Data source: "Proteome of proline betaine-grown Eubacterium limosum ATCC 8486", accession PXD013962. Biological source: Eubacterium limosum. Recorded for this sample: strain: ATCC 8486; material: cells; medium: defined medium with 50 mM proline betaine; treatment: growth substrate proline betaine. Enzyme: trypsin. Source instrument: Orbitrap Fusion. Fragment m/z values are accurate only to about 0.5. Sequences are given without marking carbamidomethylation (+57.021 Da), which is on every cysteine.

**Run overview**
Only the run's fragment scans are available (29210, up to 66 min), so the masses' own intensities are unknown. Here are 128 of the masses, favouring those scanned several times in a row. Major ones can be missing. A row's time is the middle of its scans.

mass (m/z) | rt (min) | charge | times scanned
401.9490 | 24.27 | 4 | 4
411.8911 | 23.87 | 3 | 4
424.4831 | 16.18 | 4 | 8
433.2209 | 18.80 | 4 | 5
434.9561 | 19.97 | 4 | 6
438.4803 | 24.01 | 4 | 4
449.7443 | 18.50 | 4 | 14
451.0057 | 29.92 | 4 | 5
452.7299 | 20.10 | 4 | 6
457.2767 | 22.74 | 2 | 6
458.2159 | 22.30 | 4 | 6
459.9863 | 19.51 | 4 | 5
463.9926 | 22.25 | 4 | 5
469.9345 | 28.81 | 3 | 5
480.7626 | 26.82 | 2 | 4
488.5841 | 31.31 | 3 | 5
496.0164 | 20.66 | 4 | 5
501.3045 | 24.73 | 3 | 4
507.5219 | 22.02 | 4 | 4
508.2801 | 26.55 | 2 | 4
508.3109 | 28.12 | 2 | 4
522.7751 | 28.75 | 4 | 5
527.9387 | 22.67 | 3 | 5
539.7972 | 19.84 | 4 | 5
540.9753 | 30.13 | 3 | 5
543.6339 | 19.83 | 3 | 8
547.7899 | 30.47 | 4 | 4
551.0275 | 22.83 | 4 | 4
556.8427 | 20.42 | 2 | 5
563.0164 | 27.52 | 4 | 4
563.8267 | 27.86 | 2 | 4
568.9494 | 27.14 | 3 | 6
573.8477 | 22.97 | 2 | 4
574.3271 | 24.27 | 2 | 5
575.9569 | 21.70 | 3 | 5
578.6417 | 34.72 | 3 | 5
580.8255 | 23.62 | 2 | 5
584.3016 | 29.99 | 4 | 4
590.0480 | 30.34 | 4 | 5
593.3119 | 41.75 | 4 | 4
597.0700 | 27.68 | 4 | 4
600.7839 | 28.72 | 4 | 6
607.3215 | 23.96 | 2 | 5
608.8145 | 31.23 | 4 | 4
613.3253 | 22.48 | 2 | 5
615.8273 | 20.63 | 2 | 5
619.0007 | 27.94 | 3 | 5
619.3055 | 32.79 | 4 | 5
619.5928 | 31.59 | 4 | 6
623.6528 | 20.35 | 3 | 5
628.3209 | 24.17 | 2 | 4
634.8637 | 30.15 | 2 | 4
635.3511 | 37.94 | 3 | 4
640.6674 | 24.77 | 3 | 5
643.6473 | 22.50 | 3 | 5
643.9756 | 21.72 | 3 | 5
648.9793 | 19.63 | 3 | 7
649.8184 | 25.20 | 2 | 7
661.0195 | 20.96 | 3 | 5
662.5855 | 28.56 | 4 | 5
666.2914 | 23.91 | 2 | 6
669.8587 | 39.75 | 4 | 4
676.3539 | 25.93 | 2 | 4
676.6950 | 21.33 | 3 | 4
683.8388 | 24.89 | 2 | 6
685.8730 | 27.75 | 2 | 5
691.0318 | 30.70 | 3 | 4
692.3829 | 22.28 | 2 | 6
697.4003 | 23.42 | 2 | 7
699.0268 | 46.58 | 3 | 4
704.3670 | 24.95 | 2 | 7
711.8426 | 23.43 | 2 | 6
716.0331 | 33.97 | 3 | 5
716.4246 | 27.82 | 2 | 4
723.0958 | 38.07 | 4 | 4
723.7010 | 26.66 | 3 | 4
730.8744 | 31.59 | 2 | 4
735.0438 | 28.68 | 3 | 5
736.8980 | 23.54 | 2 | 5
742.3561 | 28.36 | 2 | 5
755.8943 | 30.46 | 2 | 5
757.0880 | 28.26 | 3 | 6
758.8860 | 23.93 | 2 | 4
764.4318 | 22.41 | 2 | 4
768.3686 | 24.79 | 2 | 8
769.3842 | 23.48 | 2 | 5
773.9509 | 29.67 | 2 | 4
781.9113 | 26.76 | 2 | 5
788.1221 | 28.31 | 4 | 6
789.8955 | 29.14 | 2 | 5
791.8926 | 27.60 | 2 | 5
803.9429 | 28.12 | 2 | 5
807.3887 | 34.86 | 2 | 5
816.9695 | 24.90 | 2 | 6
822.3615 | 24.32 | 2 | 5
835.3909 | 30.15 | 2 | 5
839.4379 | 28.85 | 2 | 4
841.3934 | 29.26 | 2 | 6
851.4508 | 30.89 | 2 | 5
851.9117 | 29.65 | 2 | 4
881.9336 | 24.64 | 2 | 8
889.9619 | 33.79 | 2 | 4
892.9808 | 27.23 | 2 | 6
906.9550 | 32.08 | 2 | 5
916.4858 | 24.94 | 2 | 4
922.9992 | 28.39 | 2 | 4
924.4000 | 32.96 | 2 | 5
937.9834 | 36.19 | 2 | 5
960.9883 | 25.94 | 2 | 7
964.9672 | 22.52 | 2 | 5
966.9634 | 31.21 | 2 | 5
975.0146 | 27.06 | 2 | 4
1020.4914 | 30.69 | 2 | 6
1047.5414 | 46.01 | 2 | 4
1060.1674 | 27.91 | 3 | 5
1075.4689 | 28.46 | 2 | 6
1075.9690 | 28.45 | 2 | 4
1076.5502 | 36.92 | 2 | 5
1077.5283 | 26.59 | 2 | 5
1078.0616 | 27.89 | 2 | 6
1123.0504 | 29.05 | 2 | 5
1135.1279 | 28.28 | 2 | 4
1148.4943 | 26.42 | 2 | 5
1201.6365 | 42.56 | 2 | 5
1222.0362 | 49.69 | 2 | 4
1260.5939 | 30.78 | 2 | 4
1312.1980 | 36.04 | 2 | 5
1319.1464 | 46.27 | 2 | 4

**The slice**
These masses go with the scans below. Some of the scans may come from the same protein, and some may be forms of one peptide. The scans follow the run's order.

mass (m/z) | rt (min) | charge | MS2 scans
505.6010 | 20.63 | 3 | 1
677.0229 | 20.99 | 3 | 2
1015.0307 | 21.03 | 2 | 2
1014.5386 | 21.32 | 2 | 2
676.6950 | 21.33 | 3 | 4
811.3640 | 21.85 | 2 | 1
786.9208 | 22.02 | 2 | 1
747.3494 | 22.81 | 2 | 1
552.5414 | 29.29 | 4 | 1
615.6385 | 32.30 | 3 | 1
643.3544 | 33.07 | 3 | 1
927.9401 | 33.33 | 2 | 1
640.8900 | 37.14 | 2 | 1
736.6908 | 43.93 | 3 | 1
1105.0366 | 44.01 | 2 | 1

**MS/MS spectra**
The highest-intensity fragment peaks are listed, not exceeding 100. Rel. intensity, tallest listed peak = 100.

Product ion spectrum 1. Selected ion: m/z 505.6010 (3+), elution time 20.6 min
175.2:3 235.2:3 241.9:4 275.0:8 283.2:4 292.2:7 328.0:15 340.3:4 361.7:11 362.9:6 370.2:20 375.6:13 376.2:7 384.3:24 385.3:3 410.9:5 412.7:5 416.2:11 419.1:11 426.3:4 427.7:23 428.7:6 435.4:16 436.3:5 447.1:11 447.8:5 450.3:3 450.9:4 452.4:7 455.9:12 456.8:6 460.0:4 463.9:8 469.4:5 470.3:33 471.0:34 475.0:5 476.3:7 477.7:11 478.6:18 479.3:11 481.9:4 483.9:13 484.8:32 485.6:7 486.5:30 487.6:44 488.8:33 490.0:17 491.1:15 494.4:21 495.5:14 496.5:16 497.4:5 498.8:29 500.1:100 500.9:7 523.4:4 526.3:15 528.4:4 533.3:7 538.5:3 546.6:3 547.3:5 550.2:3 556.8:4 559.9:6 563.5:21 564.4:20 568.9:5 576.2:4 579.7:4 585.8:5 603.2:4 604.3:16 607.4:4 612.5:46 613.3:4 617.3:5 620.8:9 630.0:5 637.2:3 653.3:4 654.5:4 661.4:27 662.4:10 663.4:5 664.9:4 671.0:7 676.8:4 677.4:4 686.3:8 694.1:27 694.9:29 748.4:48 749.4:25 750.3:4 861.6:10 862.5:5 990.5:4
Possible identities:
1. KYPHQLSGGMLQR	0.99
Annotation: 175.2 [y1+]; 416.2 [y3+]; 547.3 [y4+]; 604.3 [y5+]; 661.4 [y6+]; 748.4 [y7+]; 861.6 [y8+]; 612.5 [y11++]; 694.1 [y12++]; 292.2 [b2+]; 526.3 [b4+]; 328.0 [b5++]; 384.3 [b6++]; 427.7 [b7++]; 484.8 [b9++]; 486.5 [y9-H2O++]; 662.4 [y6+ M+1]; 749.4 [y7+ M+1]; 862.5 [y8+ M+1]

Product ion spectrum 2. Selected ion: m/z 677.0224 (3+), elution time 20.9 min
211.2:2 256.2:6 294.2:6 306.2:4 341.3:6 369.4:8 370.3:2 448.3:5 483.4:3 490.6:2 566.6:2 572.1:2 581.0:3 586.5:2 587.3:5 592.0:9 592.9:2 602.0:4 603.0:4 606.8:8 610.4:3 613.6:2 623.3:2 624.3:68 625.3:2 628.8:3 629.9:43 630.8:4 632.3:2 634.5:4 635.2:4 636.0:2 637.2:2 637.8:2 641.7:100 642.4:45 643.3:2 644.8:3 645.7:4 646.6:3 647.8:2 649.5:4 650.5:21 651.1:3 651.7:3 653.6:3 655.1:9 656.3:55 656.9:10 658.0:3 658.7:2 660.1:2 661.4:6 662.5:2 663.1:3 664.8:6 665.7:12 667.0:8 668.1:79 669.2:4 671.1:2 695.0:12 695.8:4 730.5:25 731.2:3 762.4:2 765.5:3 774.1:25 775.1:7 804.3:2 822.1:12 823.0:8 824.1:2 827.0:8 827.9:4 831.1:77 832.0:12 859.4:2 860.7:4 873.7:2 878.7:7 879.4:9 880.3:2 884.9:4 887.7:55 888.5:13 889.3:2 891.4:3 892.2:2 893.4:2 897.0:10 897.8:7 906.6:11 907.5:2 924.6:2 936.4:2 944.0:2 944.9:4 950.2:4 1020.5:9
Possible identities:
1. AAILNSANAAAAN[Deamidated]TTAKPETK	0.35
2. AAILNSAN[Deamidated]AAAANTTAKPETK	0.05
The site of the modification is ambiguous.
Annotation, assuming the first: 695.0 [y14++]; 730.5 [y15++]; 774.1 [y16++]; 831.1 [y17++]; 887.7 [y18++]; 592.0 [y18+++]; 629.9 [y19+++]; 256.2 [b3+]; 369.4 [b4+]; 483.4 [b5+]; 641.7 [b7+]; 822.1 [y17-H2O++]; 370.3 [b4+ M+1]

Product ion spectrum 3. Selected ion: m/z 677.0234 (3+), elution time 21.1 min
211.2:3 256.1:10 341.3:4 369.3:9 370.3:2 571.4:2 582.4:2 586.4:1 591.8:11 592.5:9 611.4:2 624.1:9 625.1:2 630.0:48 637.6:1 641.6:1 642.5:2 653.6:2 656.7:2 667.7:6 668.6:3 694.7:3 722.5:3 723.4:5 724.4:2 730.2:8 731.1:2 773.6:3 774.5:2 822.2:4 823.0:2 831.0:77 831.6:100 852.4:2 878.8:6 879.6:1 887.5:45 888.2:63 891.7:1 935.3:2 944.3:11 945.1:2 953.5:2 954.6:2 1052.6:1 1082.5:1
Possible identities:
1. AAILN[Deamidated]SANAAAANTTAKPETK	0.45
2. AAILNSANAAAAN[Deamidated]TTAKPETK	0.20
3. AAILNSAN[Deamidated]AAAANTTAKPETK	0.20
The site of the modification is ambiguous.
Annotation, assuming the first: 694.7 [y14++]; 730.2 [y15++]; 773.6 [y16++]; 831.0 [y17++]; 887.5 [y18++]; 592.5 [y18+++]; 944.3 [y19++]; 630.0 [y19+++]; 653.6 [y20+++]; 256.1 [b3+]; 369.3 [b4+]; 341.3 [a4+]; 370.3 [b4+ M+1]

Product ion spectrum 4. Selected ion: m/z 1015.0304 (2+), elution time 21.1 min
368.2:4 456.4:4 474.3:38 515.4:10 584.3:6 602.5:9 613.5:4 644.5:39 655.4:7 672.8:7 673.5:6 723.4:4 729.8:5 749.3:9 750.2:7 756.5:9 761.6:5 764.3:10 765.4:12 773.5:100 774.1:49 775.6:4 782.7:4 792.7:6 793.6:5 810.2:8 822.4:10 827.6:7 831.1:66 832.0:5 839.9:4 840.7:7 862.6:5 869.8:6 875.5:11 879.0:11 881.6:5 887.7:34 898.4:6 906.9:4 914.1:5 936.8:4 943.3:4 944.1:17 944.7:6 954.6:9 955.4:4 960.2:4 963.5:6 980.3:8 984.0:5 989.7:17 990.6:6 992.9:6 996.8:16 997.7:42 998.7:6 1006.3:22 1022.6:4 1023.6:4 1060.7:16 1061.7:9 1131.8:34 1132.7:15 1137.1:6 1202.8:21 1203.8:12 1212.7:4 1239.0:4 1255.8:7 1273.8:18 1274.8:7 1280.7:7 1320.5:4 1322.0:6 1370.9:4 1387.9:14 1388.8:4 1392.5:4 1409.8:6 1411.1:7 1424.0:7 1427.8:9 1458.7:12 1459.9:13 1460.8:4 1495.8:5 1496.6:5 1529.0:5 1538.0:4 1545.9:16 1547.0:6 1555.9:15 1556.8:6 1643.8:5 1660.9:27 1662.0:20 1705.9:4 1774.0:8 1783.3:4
Possible identities:
1. AAILN[Deamidated]SANAAAANTTAKPETK	0.99
Annotation: 474.3 [y4+]; 602.5 [y5+]; 673.5 [y6+]; 875.5 [y8+]; 989.7 [y9+]; 1060.7 [y10+]; 1131.8 [y11+]; 1202.8 [y12+]; 1273.8 [y13+]; 1387.9 [y14+]; 1458.7 [y15+]; 1545.9 [y16+]; 773.5 [y16++]; 1660.9 [y17+]; 831.1 [y17++]; 1774.0 [y18+]; 887.7 [y18++]; 944.1 [y19++]; 756.5 [b8+]; 827.6 [b9+]; 1427.8 [b16+]; 1555.9 [b17+]; 1370.9 [y14-NH3+]; 881.6 [b10-NH3+]; 1022.6 [b12-H2O+]; 1409.8 [b16-H2O+]; 1538.0 [b17-H2O+]; 1006.3 [prec-H2O++]; 990.6 [y9+ M+1]; 1061.7 [y10+ M+1]; 1132.7 [y11+ M+1]; 1203.8 [y12+ M+1]; 1274.8 [y13+ M+1]; 1388.8 [y14+ M+1]; 1459.9 [y15+ M+1]; 1547.0 [y16+ M+1]; 1556.8 [b17+ M+1]; 1662.0 [y17+ M+1]

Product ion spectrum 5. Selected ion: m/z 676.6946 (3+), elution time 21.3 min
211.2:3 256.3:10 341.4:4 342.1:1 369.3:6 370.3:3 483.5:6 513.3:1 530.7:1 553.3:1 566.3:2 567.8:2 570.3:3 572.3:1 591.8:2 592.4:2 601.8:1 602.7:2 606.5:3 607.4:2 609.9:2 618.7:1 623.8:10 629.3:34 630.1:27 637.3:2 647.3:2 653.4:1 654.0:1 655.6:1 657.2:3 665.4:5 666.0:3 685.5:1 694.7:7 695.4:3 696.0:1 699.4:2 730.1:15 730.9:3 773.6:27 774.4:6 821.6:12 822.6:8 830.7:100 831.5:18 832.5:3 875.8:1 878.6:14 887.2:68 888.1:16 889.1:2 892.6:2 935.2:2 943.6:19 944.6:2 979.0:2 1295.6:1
Compared with scan 4, this peptide measures about 0.98 Da lighter. The peaks in common include that scan's y16++, y17++ and y18++.
Possible identities:
1. AAILNSANAAAANTTAKPETK	0.99
Annotation: 694.7 [y14++]; 730.1 [y15++]; 773.6 [y16++]; 830.7 [y17++]; 887.2 [y18++]; 943.6 [y19++]; 629.3 [y19+++]; 256.3 [b3+]; 369.3 [b4+]; 483.5 [b5+]; 570.3 [b6+]; 821.6 [y17-H2O++]; 341.4 [a4+]; 623.8 [y19-H2O+++ or y19-NH3+++]

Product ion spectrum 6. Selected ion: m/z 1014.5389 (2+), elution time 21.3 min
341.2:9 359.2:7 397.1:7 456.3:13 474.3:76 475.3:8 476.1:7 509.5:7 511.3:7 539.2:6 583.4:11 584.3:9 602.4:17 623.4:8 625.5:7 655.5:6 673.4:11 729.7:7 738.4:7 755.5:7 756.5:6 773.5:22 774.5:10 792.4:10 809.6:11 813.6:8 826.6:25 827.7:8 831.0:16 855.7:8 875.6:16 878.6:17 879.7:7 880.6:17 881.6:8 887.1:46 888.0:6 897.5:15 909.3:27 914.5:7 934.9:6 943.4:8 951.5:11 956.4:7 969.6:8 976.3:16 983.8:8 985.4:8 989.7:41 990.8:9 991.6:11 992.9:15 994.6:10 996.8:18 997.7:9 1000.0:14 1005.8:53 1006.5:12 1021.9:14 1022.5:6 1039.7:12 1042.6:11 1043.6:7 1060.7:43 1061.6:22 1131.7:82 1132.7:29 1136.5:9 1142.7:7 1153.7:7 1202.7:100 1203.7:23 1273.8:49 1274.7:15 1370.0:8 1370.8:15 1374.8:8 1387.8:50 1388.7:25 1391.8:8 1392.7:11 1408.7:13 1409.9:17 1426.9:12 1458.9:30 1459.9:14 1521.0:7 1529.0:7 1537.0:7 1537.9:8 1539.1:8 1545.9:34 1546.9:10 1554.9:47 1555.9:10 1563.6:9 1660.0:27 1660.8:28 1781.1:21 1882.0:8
Against scan 4, this peptide measures about 0.98 Da lighter. Recurring here: scan 4's y10+, y11+, y12+, y13+, y14+, y15+, y16+ and y16++.
Possible identities:
1. AAILNSANAAAANTTAKPETK	0.99
Annotation: 474.3 [y4+]; 602.4 [y5+]; 673.4 [y6+]; 774.5 [y7+]; 875.6 [y8+]; 989.7 [y9+]; 1060.7 [y10+]; 1131.7 [y11+]; 1202.7 [y12+]; 1273.8 [y13+]; 1387.8 [y14+]; 1458.9 [y15+]; 1545.9 [y16+]; 773.5 [y16++]; 1660.0 [y17+]; 887.1 [y18++]; 755.5 [b8+]; 826.6 [b9+]; 897.5 [b10+]; 1039.7 [b12+]; 1153.7 [b13+]; 1426.9 [b16+]; 1554.9 [b17+]; 1781.1 [b19+]; 1882.0 [b20+]; 456.3 [y4-H2O+]; 655.5 [y6-H2O+]; 1370.8 [y14-NH3+]; 1529.0 [y16-NH3+]; 623.4 [b7-H2O+]; 738.4 [b8-NH3+]; 809.6 [b9-NH3+]; 880.6 [b10-NH3+]; 951.5 [b11-NH3+]; 1022.5 [b12-NH3+]; 1408.7 [b16-H2O+]; 1537.0 [b17-H2O+]; 1537.9 [b17-NH3+]; 1005.8 [prec-H2O++]; 475.3 [y4+ M+1]; 827.7 [b9+ M+1]; 881.6 [b10-NH3+ M+1]; 990.8 [y9+ M+1]; 1061.6 [y10+ M+1]; 1132.7 [y11+ M+1]; 1203.7 [y12+ M+1]; 1274.7 [y13+ M+1]; 1388.7 [y14+ M+1]; 1459.9 [y15+ M+1]; 1546.9 [y16+ M+1]; 1555.9 [b17+ M+1]; 1660.8 [y17+ M+1]

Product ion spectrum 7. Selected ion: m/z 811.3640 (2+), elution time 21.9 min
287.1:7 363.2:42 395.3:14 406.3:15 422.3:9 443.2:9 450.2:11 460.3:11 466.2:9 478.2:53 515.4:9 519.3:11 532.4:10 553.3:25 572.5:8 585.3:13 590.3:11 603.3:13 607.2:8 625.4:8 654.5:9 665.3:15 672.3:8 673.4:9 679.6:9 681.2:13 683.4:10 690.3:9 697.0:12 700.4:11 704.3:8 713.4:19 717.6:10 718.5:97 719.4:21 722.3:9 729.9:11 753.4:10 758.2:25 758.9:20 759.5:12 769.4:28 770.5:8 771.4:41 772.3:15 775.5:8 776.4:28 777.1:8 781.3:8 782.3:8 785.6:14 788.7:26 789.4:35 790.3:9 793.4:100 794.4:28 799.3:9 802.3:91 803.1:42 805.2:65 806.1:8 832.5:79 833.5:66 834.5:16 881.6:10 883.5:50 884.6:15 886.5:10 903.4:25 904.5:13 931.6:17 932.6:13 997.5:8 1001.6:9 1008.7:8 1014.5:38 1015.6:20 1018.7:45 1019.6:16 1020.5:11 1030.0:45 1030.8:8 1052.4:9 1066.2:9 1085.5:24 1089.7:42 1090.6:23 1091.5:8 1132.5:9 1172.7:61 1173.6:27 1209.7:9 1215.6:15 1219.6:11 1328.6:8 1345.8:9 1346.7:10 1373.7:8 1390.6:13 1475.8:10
Possible identities: unassigned

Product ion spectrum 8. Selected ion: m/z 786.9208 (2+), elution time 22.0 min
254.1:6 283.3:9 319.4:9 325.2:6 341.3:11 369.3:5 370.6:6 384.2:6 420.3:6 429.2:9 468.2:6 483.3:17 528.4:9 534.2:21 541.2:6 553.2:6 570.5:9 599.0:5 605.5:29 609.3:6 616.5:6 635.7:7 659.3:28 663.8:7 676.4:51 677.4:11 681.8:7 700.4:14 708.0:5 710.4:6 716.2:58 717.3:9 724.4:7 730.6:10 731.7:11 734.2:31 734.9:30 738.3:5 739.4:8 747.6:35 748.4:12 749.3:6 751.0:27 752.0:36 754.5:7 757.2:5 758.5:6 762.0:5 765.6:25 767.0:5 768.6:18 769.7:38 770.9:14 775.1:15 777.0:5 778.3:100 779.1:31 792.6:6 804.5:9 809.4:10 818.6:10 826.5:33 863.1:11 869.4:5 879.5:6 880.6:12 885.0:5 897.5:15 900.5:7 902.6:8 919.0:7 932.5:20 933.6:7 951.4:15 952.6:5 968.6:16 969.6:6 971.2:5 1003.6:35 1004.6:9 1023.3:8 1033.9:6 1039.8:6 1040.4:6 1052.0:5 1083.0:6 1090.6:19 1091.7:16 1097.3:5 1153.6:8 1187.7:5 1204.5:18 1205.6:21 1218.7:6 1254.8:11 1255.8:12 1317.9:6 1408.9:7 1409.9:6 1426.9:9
Compared with scan 5, the neutral mass is about 455.23 Da lighter. Shared peaks include that scan's b4+ and b5+. Shifted by that mass, divided by the ion's charge: that scan's y19++ to 716.2 (y15++ here).
Possible identities:
1. AAILNSANAAAANTTAK	0.99
Annotation: 420.3 [y4+]; 534.2 [y5+]; 605.5 [y6+]; 676.4 [y7+]; 747.6 [y8+]; 818.6 [y9+]; 932.5 [y10+]; 1003.6 [y11+]; 1090.6 [y12+]; 1204.5 [y13+]; 716.2 [y15++]; 369.3 [b4+]; 483.3 [b5+]; 826.5 [b9+]; 897.5 [b10+]; 968.6 [b11+]; 1153.6 [b13+]; 1254.8 [b14+]; 1426.9 [b16+]; 809.4 [b9-NH3+]; 879.5 [b10-H2O+]; 880.6 [b10-NH3+]; 1408.9 [b16-H2O+]; 341.3 [a4+]; 659.3 [y14++ or y7-NH3+]; 778.3 [prec-H2O++]; 677.4 [y7+ M+1]; 748.4 [y8+ M+1]; 933.6 [y10+ M+1]; 969.6 [b11+ M+1]; 1004.6 [y11+ M+1]; 1091.7 [y12+ M+1]

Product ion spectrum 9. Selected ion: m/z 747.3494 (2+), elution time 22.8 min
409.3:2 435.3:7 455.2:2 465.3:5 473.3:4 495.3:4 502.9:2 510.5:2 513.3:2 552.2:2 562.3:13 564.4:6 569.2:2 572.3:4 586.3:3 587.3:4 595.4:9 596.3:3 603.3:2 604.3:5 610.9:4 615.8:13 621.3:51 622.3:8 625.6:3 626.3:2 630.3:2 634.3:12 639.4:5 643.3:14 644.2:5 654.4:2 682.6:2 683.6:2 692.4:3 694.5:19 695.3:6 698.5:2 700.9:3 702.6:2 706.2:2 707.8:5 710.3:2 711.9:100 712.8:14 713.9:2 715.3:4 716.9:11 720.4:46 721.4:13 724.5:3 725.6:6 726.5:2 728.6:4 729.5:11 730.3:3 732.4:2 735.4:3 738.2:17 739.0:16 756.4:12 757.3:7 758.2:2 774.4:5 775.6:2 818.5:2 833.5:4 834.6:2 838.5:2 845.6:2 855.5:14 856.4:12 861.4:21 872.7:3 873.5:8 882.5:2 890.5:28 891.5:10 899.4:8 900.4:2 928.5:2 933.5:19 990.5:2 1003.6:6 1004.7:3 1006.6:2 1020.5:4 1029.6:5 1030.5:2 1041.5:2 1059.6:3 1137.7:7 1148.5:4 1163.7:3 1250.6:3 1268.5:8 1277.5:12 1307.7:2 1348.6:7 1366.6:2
Possible identities:
1. ENSCLGIVGESGSGK	0.99
Annotation: 435.3 [y5+]; 564.4 [y6+]; 621.3 [y7+]; 720.4 [y8+]; 833.5 [y9+]; 890.5 [y10+]; 1003.6 [y11+]; 1163.7 [y12+]; 1250.6 [y13+]; 774.4 [b7+]; 1059.6 [b10+]; 603.3 [y7-H2O+]; 473.3 [b4-H2O+]; 586.3 [b5-H2O+]; 587.3 [b5-NH3+]; 643.3 [b6-H2O+]; 756.4 [b7-H2O+]; 855.5 [b8-H2O+]; 738.2 [prec-H2O++]; 622.3 [y7+ M+1]; 721.4 [y8+ M+1]; 775.6 [b7+ M+1]; 834.6 [y9+ M+1]; 891.5 [y10+ M+1]; 1004.7 [y11+ M+1]

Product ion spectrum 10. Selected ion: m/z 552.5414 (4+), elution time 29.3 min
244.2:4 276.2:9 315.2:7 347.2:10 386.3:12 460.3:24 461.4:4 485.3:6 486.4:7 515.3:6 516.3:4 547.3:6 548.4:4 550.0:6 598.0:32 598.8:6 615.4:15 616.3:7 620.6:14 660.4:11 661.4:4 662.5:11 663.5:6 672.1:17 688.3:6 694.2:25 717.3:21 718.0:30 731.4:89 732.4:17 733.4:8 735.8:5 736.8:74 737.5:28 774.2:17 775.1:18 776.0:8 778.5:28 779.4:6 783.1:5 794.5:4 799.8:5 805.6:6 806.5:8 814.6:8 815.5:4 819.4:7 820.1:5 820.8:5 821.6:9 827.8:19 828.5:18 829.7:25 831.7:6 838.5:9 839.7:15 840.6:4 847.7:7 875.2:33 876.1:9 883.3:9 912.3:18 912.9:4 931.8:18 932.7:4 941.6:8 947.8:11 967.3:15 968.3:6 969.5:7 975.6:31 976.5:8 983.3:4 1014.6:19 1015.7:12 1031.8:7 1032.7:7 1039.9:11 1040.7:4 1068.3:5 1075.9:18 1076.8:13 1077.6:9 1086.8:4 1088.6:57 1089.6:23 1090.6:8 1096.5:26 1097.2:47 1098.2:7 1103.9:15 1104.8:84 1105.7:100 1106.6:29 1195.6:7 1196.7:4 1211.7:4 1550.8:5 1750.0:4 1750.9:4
Possible identities: none found

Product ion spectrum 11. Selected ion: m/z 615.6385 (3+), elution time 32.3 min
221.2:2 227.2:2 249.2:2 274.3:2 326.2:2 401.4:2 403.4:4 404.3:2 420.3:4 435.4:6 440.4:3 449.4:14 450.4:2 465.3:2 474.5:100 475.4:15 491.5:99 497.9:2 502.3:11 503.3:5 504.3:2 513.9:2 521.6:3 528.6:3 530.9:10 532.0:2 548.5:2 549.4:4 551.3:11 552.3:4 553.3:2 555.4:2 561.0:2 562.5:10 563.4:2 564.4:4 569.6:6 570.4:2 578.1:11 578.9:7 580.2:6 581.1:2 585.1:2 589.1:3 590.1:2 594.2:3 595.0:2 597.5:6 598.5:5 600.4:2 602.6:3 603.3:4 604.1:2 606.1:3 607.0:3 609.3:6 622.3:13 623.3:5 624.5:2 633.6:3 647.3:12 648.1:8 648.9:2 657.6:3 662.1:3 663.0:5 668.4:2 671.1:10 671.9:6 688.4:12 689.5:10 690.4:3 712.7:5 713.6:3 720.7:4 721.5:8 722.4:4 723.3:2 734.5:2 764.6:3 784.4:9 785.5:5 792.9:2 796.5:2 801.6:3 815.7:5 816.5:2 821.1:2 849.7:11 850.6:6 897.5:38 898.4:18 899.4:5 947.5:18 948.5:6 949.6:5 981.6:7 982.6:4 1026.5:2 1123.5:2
Possible identities: no reliable match

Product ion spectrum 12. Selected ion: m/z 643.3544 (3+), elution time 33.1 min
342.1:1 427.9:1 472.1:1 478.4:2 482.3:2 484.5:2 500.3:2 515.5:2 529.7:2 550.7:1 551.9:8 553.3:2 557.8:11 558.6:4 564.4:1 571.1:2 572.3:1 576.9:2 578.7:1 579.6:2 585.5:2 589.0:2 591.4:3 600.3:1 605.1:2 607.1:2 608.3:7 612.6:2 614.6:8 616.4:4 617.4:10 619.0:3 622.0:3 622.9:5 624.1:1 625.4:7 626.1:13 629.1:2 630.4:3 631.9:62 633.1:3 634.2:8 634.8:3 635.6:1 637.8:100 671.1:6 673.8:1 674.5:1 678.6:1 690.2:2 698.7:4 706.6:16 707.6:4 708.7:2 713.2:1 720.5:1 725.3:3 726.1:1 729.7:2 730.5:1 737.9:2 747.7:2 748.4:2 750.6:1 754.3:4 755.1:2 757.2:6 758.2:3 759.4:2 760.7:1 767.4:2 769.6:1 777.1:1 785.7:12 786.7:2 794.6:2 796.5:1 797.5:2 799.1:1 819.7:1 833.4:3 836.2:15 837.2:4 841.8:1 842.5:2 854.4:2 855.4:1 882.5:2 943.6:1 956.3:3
Possible identities:
1. QETGTALIFISHDLGVVK	0.99
Annotation: 515.5 [y5+]; 630.4 [y6+]; 767.4 [y7+]; 614.6 [y11++]; 671.1 [y12++]; 706.6 [y13++]; 757.2 [y14++]; 785.7 [y15++]; 836.2 [y16++]; 557.8 [y10++ or y16+++]; 637.8 [prec-H2O+++]

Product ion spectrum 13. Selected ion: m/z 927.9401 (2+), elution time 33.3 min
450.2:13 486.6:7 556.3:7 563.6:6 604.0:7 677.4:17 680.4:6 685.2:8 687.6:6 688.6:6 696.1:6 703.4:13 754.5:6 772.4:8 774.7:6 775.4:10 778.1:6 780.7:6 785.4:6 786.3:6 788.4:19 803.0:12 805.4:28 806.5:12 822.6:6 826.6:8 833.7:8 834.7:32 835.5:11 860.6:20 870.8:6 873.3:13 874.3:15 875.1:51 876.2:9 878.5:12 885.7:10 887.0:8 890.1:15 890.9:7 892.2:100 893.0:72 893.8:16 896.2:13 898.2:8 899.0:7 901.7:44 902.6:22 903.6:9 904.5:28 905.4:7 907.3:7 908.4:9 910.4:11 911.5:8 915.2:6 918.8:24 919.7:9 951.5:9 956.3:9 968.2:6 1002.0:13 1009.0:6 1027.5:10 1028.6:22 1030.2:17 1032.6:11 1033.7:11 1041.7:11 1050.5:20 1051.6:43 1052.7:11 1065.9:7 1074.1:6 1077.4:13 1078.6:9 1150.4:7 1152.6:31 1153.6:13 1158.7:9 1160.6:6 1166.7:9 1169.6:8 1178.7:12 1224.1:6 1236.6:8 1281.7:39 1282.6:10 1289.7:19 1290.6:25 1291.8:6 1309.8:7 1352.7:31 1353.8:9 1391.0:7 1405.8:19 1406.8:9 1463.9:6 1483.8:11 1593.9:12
Possible identities:
1. VGSQMAETFVQNLGMDK	0.99
Annotation: 450.2 [y4+]; 677.4 [y6+]; 805.4 [y7+]; 904.5 [y8+]; 1051.6 [y9+]; 1152.6 [y10+]; 1281.7 [y11+]; 1352.7 [y12+]; 1483.8 [y13+]; 878.5 [y16++]; 703.4 [b7+]; 951.5 [b9+]; 1050.5 [b10+]; 1178.7 [b11+]; 1405.8 [b13+]; 1593.9 [b15+]; 788.4 [y7-NH3+]; 556.3 [b6-H2O+]; 1032.6 [b10-H2O+]; 1160.6 [b11-H2O+]; 806.5 [y7+ M+1]; 905.4 [y8+ M+1]; 1052.7 [y9+ M+1]; 1153.6 [y10+ M+1]; 1282.6 [y11+ M+1]; 1353.8 [y12+ M+1]; 1406.8 [b13+ M+1]

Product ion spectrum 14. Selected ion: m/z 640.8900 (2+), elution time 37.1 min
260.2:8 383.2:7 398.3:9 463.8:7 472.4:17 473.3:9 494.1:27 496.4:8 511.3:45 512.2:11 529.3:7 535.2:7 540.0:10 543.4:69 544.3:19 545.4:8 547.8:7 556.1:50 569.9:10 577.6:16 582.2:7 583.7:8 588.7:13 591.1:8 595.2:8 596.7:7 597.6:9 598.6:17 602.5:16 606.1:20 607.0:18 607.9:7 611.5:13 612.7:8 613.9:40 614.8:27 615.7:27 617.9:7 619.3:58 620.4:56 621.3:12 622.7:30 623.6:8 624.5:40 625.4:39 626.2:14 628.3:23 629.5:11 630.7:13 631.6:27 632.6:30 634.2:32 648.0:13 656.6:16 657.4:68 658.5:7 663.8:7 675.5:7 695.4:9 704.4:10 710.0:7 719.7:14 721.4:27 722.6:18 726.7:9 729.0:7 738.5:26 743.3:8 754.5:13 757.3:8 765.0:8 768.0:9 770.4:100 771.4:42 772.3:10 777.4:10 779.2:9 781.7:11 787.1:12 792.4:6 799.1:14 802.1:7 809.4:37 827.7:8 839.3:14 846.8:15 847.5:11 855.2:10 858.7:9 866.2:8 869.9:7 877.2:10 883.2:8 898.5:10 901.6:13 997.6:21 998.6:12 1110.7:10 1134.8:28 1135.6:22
Possible identities:
1. AVLNLLNPWLK	0.99
Annotation: 260.2 [y2+]; 543.4 [y4+]; 657.4 [y5+]; 770.4 [y6+]; 997.6 [y8+]; 1110.7 [y9+]; 556.1 [y9++]; 398.3 [b4+]; 511.3 [b5+]; 624.5 [b6+]; 738.5 [b7+]; 1134.8 [b10+]; 512.2 [b5+ M+1]; 544.3 [y4+ M+1]; 658.5 [y5+ M+1]; 771.4 [y6+ M+1]; 998.6 [y8+ M+1]; 1135.6 [b10+ M+1]

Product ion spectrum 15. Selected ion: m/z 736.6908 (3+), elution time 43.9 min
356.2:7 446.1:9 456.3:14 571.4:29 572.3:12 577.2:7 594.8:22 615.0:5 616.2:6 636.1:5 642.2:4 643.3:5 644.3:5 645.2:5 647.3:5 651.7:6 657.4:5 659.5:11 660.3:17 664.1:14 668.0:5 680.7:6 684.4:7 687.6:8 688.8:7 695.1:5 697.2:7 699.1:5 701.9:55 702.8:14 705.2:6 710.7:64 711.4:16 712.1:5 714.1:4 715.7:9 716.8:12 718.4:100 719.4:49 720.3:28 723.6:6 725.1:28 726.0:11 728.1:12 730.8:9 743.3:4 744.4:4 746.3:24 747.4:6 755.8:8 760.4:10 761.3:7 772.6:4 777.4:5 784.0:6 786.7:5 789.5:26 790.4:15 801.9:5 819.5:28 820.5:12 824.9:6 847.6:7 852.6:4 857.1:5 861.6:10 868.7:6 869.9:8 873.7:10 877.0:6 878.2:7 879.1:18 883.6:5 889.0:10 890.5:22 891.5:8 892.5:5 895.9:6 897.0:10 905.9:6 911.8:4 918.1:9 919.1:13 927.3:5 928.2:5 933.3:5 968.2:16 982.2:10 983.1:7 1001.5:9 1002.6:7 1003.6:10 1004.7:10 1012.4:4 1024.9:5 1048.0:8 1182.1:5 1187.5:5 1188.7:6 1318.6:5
Possible identities:
1. GQAVCMILQDAMTAFDPLAR	0.99
Annotation: 456.3 [y4+]; 571.4 [y5+]; 718.4 [y6+]; 789.5 [y7+]; 890.5 [y8+]; 725.1 [y13++]; 356.2 [b4+]; 647.3 [b6+]; 760.4 [b7+]; 1001.5 [b9+]; 1187.5 [b11+]; 1318.6 [b12+]; 710.7 [b13++]; 819.5 [b15++]; 982.2 [b18++]; 918.1 [y16-H2O++]; 730.8 [prec-H2O+++]; 572.3 [y5+ M+1]; 719.4 [y6+ M+1]; 790.4 [y7+ M+1]; 891.5 [y8+ M+1]; 1002.6 [b9+ M+1]

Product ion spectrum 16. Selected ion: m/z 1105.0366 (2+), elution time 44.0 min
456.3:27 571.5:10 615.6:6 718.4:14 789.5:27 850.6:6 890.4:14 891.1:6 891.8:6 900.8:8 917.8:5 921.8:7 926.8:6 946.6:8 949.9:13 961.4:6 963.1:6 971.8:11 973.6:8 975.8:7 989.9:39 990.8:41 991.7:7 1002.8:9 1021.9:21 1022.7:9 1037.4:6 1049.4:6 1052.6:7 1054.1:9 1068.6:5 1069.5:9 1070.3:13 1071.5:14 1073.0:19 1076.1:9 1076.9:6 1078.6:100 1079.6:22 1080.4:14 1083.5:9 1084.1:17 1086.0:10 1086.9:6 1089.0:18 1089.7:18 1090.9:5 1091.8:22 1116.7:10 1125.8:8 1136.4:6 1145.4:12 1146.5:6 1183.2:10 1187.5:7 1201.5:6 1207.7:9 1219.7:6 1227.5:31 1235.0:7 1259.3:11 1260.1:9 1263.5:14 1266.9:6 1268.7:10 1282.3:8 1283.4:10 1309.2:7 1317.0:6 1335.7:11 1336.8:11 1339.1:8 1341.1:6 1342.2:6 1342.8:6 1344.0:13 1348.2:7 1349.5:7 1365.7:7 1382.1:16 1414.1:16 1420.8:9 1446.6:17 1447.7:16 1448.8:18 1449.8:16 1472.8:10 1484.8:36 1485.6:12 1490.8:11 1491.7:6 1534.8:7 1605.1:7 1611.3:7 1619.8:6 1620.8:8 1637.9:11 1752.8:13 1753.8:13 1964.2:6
Possible identities:
1. GQAVCMILQDAMTAFDPLAR at M+1	0.99
Annotation: 456.3 [y4+]; 571.5 [y5+]; 718.4 [y6+]; 789.5 [y7+]; 890.4 [y8+]; 1207.7 [y11+]; 1335.7 [y12+]; 1448.8 [y13+]; 1076.1 [y19++]; 1116.7 [b10+]; 1187.5 [b11+]; 1490.8 [b14+]; 1637.9 [b15+]; 1752.8 [b16+]; 1472.8 [b14-H2O+]; 1619.8 [b15-H2O+]; 1620.8 [b15-NH3+]; 973.6 [a9+]; 1336.8 [y12+ M+1]; 1449.8 [y13+ M+1]; 1491.7 [b14+ M+1]; 1753.8 [b16+ M+1]

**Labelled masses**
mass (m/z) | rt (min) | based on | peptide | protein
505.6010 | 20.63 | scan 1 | KYPHQLSGGMLQR | ABC transporter ATP-binding protein (A0AAC9QXL5)
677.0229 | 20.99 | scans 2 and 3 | AAILN[Deamidated]SANAAAANTTAKPETK (site uncertain) | ftsZ
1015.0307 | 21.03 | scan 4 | AAILN[Deamidated]SANAAAANTTAKPETK | ftsZ
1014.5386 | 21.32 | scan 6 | AAILNSANAAAANTTAKPETK | ftsZ
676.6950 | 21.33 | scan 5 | AAILNSANAAAANTTAKPETK | ftsZ
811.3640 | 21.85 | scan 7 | not assigned | -
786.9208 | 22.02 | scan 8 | AAILNSANAAAANTTAK | ftsZ
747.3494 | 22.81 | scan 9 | ENSCLGIVGESGSGK | ABC transporter ATP-binding protein (A0AAC9QXL5)
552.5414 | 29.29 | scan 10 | not assigned | -
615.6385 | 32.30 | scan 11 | not assigned | -
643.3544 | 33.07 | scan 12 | QETGTALIFISHDLGVVK | ABC transporter ATP-binding protein (A0AAC9QXL5)
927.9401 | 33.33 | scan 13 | VGSQMAETFVQNLGMDK | ABC transporter ATP-binding protein (A0AAC9QXL5)
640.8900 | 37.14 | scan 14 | AVLNLLNPWLK | ABC transporter ATP-binding protein (A0AAC9QXL5)
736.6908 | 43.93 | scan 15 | GQAVCMILQDAMTAFDPLAR | ABC transporter ATP-binding protein (A0AAC9QXL5)
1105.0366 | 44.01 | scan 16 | GQAVCMILQDAMTAFDPLAR at M+1 | ABC transporter ATP-binding protein (A0AAC9QXL5)

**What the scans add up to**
- Scans 1, 9, 12, 13, 14, 15 and 16: 6 peptides of ABC transporter ATP-binding protein (B2M23_19510, A0AAC9QXL5). These scans cover residues 31-45, 51-61, 90-126, 151-163 and 203-220 of its 282 residues.
- Scans 3, 4, 5, 6 and 8: 2 peptides of Cell division protein FtsZ (ftsZ, A0AAC9QXG7). These scans cover residues 326-346 of its 364 residues. Scan 2 may belong here too.